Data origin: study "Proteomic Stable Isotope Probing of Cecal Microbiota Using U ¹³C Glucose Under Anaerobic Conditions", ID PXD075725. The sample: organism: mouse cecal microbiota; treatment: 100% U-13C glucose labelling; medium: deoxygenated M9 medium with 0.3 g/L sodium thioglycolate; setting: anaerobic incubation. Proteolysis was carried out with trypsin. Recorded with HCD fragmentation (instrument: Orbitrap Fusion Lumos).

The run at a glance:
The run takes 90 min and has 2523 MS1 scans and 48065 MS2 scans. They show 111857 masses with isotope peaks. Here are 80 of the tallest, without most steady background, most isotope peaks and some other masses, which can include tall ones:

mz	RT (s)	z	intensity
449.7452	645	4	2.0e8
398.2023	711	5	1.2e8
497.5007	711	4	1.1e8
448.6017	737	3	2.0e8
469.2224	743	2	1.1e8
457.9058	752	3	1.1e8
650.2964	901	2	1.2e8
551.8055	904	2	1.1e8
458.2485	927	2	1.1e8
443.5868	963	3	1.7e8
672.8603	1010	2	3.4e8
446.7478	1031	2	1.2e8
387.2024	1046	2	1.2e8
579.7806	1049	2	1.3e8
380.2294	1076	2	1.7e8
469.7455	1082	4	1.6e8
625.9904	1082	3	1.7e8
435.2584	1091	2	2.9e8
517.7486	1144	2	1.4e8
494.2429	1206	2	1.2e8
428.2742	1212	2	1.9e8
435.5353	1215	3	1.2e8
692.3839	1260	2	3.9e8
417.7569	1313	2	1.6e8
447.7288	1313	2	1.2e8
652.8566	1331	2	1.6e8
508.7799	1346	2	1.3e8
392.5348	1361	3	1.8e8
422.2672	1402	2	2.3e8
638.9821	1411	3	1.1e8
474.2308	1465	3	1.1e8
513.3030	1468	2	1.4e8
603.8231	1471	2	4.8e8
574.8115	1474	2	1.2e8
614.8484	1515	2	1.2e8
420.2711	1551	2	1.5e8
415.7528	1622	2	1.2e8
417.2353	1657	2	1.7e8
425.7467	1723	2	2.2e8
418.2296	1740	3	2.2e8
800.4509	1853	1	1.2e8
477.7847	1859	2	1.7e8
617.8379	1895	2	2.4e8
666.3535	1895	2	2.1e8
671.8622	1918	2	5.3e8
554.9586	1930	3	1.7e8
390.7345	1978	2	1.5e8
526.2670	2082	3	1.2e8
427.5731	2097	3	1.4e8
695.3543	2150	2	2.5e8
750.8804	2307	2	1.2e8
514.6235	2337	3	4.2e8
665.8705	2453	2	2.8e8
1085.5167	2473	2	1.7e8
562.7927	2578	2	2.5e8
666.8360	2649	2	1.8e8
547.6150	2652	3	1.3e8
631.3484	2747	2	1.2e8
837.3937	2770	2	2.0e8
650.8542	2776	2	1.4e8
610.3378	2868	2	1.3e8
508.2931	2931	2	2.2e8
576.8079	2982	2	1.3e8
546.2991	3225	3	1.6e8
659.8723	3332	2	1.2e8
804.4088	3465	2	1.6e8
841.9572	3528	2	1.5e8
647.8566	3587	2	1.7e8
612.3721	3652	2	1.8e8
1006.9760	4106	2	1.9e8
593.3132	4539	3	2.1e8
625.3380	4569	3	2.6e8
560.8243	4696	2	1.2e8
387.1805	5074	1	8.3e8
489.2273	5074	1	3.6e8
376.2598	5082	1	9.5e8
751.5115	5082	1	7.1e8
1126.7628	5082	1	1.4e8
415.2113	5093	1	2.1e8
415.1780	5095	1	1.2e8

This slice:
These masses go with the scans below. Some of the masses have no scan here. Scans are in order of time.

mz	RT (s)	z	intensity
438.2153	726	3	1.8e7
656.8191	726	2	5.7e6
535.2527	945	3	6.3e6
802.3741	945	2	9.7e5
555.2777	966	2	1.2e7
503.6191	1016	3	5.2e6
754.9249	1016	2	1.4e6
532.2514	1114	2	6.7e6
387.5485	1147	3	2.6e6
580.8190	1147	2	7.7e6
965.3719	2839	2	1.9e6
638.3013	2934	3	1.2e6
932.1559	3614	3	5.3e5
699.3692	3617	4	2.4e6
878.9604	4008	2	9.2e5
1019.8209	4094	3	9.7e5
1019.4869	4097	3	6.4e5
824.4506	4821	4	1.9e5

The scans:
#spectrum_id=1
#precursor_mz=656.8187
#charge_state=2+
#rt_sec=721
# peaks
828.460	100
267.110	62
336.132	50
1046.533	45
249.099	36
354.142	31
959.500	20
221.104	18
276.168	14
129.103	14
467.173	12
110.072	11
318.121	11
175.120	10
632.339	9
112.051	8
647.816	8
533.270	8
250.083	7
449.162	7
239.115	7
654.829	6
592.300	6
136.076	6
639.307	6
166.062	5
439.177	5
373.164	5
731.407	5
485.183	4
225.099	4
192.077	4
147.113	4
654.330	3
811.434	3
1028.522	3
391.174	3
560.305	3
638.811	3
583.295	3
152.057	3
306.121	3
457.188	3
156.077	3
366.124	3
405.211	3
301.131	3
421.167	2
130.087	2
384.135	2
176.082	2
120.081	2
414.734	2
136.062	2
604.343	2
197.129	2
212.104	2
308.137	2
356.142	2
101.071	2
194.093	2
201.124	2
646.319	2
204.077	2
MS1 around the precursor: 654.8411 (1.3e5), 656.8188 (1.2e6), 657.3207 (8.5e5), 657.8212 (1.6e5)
Best hit: EHSMPVVQETR
Confidence in the match: very high, 99%
Peak labels:
175.120 y1
276.168 y2
405.211 y3
533.270 y4
632.339 y5
731.407 y6
828.460 y7
414.734 y7++
959.500 y8
1046.533 y9
592.300 y10++
267.110 b2
354.142 b3
485.183 b4
811.434 y7-NH3
1028.522 y9-H2O
583.295 y10-H2O++
249.099 b2-H2O
336.132 b3-H2O
467.173 b4-H2O
239.115 a2
457.188 a4
647.816 p-H2O++
197.129 internal PV
225.099 internal HS
356.142 internal HSM
101.071 immonium Q
110.072 immonium H

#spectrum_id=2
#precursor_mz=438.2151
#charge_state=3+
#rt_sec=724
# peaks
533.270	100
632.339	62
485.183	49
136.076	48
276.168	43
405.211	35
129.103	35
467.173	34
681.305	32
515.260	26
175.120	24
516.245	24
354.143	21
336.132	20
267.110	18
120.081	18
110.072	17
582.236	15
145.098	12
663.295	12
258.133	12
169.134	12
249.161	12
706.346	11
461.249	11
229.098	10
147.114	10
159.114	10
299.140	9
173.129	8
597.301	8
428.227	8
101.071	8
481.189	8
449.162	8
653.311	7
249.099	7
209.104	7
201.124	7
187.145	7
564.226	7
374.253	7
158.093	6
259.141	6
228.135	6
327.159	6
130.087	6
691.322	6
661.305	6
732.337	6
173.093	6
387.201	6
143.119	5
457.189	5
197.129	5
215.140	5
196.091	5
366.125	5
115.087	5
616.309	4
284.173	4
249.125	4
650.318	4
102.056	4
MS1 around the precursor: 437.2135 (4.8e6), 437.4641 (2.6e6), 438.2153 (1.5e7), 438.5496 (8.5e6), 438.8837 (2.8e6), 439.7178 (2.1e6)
The same neutral mass as scan 1, at another charge and at about the same time. Shared peaks include scan 1's b2, b3, b4, y1, y2, y3, y4 and y5.
Best hit: EHSMPVVQETR
Confidence in the match: very high, 99%
Peak labels:
175.120 y1
276.168 y2
405.211 y3
533.270 y4
632.339 y5
267.110 b2
354.143 b3
485.183 b4
582.236 b5
681.305 b6
158.093 y1-NH3
259.141 y2-NH3
387.201 y3-H2O
515.260 y4-H2O
516.245 y4-NH3
258.133 y4-H2O++
249.099 b2-H2O
336.132 b3-H2O
467.173 b4-H2O
564.226 b5-H2O
663.295 b6-H2O
102.056 a1
457.189 a4
653.311 a6
169.134 internal PV-CO
197.129 internal PV
228.135 internal VQ
101.071 immonium Q
110.072 immonium H

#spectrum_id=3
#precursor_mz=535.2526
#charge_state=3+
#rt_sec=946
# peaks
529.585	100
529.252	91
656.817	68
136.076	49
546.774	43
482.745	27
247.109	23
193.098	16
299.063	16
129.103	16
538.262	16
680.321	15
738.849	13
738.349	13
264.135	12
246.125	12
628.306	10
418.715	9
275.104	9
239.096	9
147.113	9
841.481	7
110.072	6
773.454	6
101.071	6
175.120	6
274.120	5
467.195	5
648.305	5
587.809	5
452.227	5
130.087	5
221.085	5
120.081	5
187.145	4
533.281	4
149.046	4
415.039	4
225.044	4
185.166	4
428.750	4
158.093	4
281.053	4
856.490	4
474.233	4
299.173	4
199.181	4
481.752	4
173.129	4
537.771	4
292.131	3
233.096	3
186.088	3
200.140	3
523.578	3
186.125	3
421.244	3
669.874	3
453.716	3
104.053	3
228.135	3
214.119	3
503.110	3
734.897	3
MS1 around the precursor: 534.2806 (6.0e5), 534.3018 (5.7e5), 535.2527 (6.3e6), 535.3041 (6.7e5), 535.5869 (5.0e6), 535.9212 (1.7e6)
Best hit: QYGYQQRPMGYGR
Confidence in the match: very high, 99%
Peak labels:
175.120 y1
452.227 y4
680.321 y6
418.715 y7++
482.745 y8++
546.774 y9++
628.306 y10++
656.817 y11++
738.349 y12++
292.131 b2
158.093 y1-NH3
474.233 y8-NH3++
538.262 y9-NH3++
648.305 y11-NH3++
274.120 b2-H2O
275.104 b2-NH3
453.716 b7-H2O++
101.071 a1
264.135 a2
529.252 p-H2O+++
104.053 immonium M
136.076 immonium Y
529.585 p-H2O+++ isotope
738.849 y12++ isotope

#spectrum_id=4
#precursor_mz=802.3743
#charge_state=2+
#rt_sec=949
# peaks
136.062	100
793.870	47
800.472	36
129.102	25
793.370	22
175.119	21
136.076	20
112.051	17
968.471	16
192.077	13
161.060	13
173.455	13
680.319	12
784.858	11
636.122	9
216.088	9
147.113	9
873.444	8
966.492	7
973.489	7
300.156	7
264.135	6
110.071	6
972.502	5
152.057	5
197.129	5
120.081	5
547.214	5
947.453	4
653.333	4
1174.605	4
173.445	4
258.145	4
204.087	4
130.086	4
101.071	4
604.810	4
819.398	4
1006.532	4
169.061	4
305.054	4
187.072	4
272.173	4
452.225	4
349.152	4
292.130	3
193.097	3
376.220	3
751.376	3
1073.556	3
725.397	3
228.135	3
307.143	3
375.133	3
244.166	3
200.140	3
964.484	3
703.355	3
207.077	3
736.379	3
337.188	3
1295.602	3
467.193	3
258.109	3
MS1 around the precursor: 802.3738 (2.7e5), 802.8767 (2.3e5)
The same neutral mass as scan 3, in a different charge state and at about the same time. Shared peaks include scan 3's b2, y1, y4 and y6.
Best hit: QYGYQQRPMGYGR
Confidence in the match: very high, 98%
Peak labels:
175.119 y1
452.225 y4
680.319 y6
964.484 y8
292.130 b2
349.152 b3
819.398 y7-NH3
947.453 y8-NH3
1295.602 y11-NH3
101.071 a1
264.135 a2
793.370 p-H2O++
793.870 p-NH3++
136.076 immonium Y

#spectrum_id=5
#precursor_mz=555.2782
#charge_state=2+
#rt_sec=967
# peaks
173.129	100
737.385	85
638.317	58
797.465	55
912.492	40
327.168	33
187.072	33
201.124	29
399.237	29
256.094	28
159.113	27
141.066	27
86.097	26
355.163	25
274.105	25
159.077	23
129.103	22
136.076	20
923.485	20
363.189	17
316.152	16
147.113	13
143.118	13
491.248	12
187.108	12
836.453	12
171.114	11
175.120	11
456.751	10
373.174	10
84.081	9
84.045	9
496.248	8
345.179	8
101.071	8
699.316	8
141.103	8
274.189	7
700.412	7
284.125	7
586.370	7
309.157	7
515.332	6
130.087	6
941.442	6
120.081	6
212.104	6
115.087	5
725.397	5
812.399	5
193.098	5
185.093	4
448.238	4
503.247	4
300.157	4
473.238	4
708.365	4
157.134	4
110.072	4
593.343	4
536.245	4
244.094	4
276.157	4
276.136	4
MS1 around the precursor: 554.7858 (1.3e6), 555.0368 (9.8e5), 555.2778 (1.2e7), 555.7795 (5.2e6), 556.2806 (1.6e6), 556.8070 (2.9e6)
Best hit: ADSVVFQSEK
Confidence in the match: very high, 99%
Peak labels:
147.113 y1
276.157 y2
363.189 y3
491.248 y4
638.317 y5
737.385 y6
836.453 y7
923.485 y8
187.072 b2
274.105 b3
373.174 b4
129.103 y1-H2O
130.087 y1-NH3
345.179 y3-H2O
473.238 y4-H2O
256.094 b3-H2O
355.163 b4-H2O
159.077 a2
84.045 immonium E-H2O
84.081 immonium K-NH3
101.071 immonium Q
120.081 immonium F
Further peaks fit a co-eluting peptide: VAEIC(cam)YASAK (2+, m/z 556.28): b2 171.114, b3 300.157, y6 699.316, y7 812.399, y8 941.442

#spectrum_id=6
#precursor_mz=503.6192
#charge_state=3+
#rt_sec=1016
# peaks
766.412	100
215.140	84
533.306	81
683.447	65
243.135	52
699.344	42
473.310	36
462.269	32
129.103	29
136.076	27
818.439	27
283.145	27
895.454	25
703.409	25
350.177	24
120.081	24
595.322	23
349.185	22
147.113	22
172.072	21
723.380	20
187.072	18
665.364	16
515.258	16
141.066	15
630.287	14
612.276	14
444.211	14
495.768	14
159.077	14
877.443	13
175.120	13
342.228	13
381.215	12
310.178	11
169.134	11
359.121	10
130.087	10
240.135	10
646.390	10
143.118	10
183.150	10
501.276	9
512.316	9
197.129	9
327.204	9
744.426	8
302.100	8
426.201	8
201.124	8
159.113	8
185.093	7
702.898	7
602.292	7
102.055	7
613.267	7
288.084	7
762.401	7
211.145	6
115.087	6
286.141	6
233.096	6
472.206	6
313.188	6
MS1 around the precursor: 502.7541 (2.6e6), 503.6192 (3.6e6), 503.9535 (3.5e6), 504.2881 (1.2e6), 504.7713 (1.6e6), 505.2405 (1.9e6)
Best hit: NGSQVSGPVPLPTKK
Confidence in the match: high, 90%
Peak labels:
147.113 y1
473.310 y4
683.447 y6
342.228 y6++
512.316 y10++
172.072 b2
630.287 b7
129.103 y1-H2O
130.087 y1-NH3
612.276 b7-H2O
602.292 a7

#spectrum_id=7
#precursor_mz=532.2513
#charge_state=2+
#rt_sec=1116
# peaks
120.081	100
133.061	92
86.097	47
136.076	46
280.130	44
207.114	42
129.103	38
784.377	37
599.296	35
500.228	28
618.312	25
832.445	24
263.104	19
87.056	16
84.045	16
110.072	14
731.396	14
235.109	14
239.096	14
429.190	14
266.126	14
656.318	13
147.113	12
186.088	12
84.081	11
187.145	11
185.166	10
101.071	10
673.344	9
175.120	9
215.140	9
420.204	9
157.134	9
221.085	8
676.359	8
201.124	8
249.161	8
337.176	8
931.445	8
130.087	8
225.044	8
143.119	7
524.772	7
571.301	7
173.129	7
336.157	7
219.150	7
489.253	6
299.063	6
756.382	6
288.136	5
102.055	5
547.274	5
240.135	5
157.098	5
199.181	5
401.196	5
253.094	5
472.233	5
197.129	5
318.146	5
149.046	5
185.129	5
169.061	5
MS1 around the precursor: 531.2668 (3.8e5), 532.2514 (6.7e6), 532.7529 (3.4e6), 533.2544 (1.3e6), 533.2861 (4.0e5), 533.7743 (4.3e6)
Best hit: AGHYAVGQFN
Confidence in the match: very high, 99%
Peak labels:
133.061 y1
280.130 y2
266.126 b3
429.190 b4
500.228 b5
599.296 b6
656.318 b7
784.377 b8
931.445 b9
263.104 y2-NH3
101.071 a2
401.196 a4
472.233 a5
571.301 a6
756.382 a8
129.103 internal VG-CO
157.098 internal VG
186.088 internal GQ
207.114 internal YA-CO
235.109 internal YA
84.045 immonium Q-NH3
87.056 immonium N
110.072 immonium H
120.081 immonium F
136.076 immonium Y

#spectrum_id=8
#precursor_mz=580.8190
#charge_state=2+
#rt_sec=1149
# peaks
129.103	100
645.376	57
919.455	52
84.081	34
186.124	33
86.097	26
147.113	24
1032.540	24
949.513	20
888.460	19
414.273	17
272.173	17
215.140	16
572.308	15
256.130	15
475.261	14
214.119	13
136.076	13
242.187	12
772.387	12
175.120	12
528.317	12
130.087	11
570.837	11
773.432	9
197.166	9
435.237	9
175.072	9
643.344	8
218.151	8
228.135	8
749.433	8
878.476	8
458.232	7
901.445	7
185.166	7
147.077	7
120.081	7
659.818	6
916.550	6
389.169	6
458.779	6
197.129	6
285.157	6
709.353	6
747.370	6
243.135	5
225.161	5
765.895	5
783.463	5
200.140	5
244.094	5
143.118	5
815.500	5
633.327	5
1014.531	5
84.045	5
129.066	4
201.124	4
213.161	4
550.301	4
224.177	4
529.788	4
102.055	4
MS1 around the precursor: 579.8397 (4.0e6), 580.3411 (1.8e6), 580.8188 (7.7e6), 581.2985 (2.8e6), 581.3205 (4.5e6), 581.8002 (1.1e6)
Best hit: KLFEDNPGIK
Confidence in the match: very high, 99%
Peak labels:
147.113 y1
414.273 y4
528.317 y5
643.344 y6
772.387 y7
919.455 y8
1032.540 y9
242.187 b2
633.327 b5
747.370 b6
901.445 b8
1014.531 b9
129.103 y1-H2O
130.087 y1-NH3
224.177 b2-H2O
225.161 b2-NH3
572.308 p-NH3++
84.045 immonium E-H2O
84.081 immonium K-NH3
86.097 immonium L/I
102.055 immonium E
120.081 immonium F

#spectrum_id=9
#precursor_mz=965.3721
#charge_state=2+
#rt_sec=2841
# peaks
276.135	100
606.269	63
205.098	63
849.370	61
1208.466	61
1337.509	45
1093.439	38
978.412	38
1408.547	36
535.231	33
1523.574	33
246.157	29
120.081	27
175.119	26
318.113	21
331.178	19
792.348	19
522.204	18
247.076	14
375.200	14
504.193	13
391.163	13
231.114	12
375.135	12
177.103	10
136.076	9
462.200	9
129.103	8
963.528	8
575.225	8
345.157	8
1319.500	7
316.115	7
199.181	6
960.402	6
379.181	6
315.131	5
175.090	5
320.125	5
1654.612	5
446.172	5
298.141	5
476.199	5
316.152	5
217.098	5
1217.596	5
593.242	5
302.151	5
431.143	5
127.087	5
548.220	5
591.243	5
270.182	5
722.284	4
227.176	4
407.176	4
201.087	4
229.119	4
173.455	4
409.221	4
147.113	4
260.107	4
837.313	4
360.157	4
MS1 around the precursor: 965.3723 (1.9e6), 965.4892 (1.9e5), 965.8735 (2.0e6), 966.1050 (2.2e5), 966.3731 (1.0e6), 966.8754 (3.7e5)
Best hit: FGAMDAEDDEGWAC(cam)EAR
Confidence in the match: very high, 99%
Peak labels:
175.119 y1
246.157 y2
375.200 y3
535.231 y4
606.269 y5
792.348 y6
849.370 y7
978.412 y8
1093.439 y9
1208.466 y10
1337.509 y11
1408.547 y12
1523.574 y13
1654.612 y14
205.098 b2
276.135 b3
407.176 b4
522.204 b5
593.242 b6
722.284 b7
837.313 b8
960.402 y8-H2O
1319.500 y11-H2O
504.193 b5-H2O
575.225 b6-H2O
177.103 a2
379.181 a4
201.087 internal AE
247.076 internal MD
260.107 internal GAM
316.115 internal DAE
318.113 internal AMD
375.135 internal GAMD
431.143 internal DAED
120.081 immonium F

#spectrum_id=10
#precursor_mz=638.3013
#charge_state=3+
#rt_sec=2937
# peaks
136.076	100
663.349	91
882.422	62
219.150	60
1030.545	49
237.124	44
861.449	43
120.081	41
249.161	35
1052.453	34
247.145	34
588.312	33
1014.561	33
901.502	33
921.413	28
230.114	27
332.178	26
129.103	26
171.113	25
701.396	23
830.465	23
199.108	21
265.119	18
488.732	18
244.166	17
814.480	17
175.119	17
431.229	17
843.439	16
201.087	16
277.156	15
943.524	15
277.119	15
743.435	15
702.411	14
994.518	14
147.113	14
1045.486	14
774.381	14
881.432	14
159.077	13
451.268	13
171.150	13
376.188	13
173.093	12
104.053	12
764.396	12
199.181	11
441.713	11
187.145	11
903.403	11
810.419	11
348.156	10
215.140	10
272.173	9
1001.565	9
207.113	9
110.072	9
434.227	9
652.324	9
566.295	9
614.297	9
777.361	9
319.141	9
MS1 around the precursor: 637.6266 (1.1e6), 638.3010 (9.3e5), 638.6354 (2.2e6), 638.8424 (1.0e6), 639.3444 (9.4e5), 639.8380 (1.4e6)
Best hit: AEYLHYSGMPTPDYIR
Confidence in the match: very high, 99%
Peak labels:
175.119 y1
451.268 y3
566.295 y4
663.349 y5
332.178 y5++
764.396 y6
861.449 y7
431.229 y7++
201.087 b2
614.297 b5
777.361 b6
921.413 b8
1052.453 b9
843.439 y7-H2O
903.403 b8-H2O
173.093 a2
104.053 immonium M
110.072 immonium H
136.076 immonium Y

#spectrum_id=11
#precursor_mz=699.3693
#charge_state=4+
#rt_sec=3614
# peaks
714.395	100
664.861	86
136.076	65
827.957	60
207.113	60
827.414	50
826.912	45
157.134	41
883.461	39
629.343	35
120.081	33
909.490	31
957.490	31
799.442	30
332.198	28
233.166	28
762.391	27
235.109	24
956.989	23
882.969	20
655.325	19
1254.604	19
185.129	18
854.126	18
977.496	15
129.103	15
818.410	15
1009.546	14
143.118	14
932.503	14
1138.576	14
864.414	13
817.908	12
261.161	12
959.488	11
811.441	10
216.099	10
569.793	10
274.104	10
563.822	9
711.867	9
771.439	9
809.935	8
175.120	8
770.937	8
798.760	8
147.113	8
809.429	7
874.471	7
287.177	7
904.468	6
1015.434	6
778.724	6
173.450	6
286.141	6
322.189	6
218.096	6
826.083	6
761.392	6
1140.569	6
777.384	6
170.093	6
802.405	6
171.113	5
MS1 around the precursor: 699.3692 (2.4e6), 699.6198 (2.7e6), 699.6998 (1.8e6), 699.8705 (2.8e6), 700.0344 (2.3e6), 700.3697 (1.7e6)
Best hit: AYEADKVSIYGGIVAMNRPLTAEVAR
Confidence in the match: high, 90%
Peak labels:
175.120 y1
563.822 y10++
629.343 y11++
664.861 y12++
714.395 y13++
770.937 y14++
799.442 y15++
827.957 y16++
909.490 y17++
1009.546 y19++
854.126 y24+++
235.109 b2
777.384 b7
864.414 b8
977.496 b9
1140.569 b10
1254.604 b12
959.488 b9-H2O
207.113 a2
143.118 internal GI-CO
171.113 internal GI
136.076 immonium Y
771.439 y14++ isotope

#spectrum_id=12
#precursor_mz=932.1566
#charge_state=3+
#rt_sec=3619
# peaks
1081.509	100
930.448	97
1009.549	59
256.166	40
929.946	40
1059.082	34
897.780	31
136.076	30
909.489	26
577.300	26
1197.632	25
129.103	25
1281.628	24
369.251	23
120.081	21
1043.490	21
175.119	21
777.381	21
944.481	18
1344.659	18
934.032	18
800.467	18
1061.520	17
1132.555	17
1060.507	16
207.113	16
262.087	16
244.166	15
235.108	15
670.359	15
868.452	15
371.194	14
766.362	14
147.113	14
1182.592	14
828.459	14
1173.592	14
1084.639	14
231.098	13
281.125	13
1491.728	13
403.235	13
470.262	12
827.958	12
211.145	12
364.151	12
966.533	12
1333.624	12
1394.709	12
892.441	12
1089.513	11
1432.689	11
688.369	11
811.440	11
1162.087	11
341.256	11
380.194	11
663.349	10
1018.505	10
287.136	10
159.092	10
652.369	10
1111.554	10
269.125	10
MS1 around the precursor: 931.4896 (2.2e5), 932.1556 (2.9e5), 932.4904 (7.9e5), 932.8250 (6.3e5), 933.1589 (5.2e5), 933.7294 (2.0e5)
Same neutral mass as scan 11, in a different charge state and at about the same time. Recurring here: scan 11's b2, b7, y1, y16++, y17++ and y19++.
Best hit: AYEADKVSIYGGIVAMNRPLTAEVAR
Confidence in the match: high, 90%
Peak labels:
175.119 y1
827.958 y16++
909.489 y17++
1009.549 y19++
1059.082 y20++
235.108 b2
364.151 b3
777.381 b7
207.113 a2
371.194 internal AEVA
136.076 immonium Y
828.459 y16++ isotope

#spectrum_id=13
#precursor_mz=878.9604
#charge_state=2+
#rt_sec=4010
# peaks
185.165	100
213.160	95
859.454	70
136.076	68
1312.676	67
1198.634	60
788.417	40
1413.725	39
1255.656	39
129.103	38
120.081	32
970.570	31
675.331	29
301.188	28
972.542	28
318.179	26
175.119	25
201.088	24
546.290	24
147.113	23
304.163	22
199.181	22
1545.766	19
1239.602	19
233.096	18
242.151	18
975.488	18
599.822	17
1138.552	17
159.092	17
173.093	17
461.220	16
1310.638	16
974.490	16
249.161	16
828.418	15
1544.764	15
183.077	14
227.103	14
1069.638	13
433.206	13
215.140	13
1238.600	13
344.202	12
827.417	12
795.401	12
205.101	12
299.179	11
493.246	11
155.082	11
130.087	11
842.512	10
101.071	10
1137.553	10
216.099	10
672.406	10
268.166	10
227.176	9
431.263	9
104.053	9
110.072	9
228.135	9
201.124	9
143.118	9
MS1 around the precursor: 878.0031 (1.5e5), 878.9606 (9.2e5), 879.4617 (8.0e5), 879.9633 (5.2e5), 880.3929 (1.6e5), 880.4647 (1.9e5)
Best hit: IVMTGGPELALELEER
Confidence in the match: very high, 99%
Peak labels:
175.119 y1
304.163 y2
433.206 y3
546.290 y4
675.331 y5
788.417 y6
859.454 y7
972.542 y8
1198.634 y10
599.822 y10++
1255.656 y11
1312.676 y12
1413.725 y13
1544.764 y14
213.160 b2
344.202 b3
185.165 a2
155.082 internal GP
205.101 internal MT-CO
216.099 internal TGG
227.103 internal PE
233.096 internal MT
104.053 immonium M
1545.766 y14 isotope

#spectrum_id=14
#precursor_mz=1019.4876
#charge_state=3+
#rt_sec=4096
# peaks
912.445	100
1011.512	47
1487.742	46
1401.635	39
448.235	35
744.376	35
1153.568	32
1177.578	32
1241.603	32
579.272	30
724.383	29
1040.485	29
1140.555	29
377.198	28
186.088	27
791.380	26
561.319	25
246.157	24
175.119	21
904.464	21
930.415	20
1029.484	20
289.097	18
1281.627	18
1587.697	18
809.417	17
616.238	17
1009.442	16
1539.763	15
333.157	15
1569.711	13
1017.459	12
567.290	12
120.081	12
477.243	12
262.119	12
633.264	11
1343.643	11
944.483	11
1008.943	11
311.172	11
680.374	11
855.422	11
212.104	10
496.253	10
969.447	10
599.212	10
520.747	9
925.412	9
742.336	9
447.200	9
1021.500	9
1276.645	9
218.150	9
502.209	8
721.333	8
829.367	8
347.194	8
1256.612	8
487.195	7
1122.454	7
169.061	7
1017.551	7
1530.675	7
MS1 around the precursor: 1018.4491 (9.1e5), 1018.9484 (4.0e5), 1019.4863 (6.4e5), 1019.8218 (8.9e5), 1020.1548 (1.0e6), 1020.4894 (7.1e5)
Best hit: SASHIALEC(cam)ALQC(cam)QPNVC(cam)IISEEVEAK
Confidence in the match: very high, 99%
Peak labels:
218.150 y2
347.194 y3
791.380 y7
904.464 y8
1017.551 y9
1177.578 y10
1276.645 y11
1487.742 y13
744.376 y13++
496.253 b5
567.290 b6
680.374 b7
809.417 b8
969.447 b9
1040.485 b10
520.747 b10++
1153.568 b11
1281.627 b12
721.333 b13++
1569.711 b14
311.172 internal PNV

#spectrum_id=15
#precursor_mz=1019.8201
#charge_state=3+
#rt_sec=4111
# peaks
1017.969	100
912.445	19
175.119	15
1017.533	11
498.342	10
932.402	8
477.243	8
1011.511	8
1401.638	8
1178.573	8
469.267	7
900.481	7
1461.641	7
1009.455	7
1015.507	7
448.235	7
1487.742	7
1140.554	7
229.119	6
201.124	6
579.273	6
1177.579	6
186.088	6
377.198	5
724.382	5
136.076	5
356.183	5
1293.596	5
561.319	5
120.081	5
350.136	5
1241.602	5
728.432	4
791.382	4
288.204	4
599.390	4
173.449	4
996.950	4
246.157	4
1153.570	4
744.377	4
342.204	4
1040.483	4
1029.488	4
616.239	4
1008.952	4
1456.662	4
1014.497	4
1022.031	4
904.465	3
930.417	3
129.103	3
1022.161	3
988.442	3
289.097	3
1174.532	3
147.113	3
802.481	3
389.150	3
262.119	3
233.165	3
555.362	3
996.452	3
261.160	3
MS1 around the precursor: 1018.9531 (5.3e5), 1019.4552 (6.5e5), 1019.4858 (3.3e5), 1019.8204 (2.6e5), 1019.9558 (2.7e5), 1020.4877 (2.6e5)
Best hit: SASHIALEC(cam)ALQC(cam)QPNVC(cam)IISEEVEAK with an M+1 precursor
Confidence in the match: high, 90%
Peak labels:
147.113 y1
791.382 y7
904.465 y8
1177.579 y10
1487.742 y13
744.377 y13++
1040.483 b10
1153.570 b11
129.103 y1-H2O
201.124 y2-NH3
1178.573 y10 isotope

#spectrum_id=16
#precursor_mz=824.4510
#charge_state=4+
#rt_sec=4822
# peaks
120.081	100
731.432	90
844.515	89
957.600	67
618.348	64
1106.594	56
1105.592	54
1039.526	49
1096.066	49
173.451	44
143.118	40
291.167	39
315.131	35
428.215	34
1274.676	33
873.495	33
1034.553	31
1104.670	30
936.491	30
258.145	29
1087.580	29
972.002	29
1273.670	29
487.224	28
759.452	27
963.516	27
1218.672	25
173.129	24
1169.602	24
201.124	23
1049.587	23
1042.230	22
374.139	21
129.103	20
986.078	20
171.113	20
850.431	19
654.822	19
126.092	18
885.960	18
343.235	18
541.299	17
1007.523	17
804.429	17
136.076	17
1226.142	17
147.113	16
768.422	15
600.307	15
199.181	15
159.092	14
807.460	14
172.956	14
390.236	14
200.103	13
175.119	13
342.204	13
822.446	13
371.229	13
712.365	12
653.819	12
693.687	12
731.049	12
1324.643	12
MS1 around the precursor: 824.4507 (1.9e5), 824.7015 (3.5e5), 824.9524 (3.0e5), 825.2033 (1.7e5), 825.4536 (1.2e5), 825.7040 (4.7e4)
Best hit: AVTDEGPKEPNSVVSKPVENLFLLLDLVSGK
Confidence in the match: high, 90%
Peak labels:
147.113 y1
291.167 y3
390.236 y4
618.348 y6
731.432 y7
844.515 y8
957.600 y9
1104.670 y10
986.078 y18++
1042.230 y29+++
171.113 b2
1324.643 b13
712.365 b14++
1039.526 b20++
1096.066 b21++
731.049 b21+++
1169.602 b22++
1226.142 b23++
129.103 y1-H2O
653.819 b13-H2O++
143.118 a2
173.129 internal VT-CO
201.124 internal VT
258.145 internal KE
342.204 internal LLD
120.081 immonium F

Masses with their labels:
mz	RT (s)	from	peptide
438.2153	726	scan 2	EHSMPVVQETR
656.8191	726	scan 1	EHSMPVVQETR
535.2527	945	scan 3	QYGYQQRPMGYGR
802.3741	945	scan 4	QYGYQQRPMGYGR
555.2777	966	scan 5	ADSVVFQSEK
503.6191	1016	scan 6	NGSQVSGPVPLPTKK
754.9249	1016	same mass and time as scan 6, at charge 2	NGSQVSGPVPLPTKK
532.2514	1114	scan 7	AGHYAVGQFN
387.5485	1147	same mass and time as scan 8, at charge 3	KLFEDNPGIK
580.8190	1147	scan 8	KLFEDNPGIK
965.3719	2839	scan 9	FGAMDAEDDEGWAC(cam)EAR
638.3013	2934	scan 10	AEYLHYSGMPTPDYIR
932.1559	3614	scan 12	AYEADKVSIYGGIVAMNRPLTAEVAR
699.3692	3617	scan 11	AYEADKVSIYGGIVAMNRPLTAEVAR
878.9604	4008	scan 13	IVMTGGPELALELEER
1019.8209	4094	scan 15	SASHIALEC(cam)ALQC(cam)QPNVC(cam)IISEEVEAK with an M+1 precursor
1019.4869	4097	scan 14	SASHIALEC(cam)ALQC(cam)QPNVC(cam)IISEEVEAK
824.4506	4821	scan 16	AVTDEGPKEPNSVVSKPVENLFLLLDLVSGK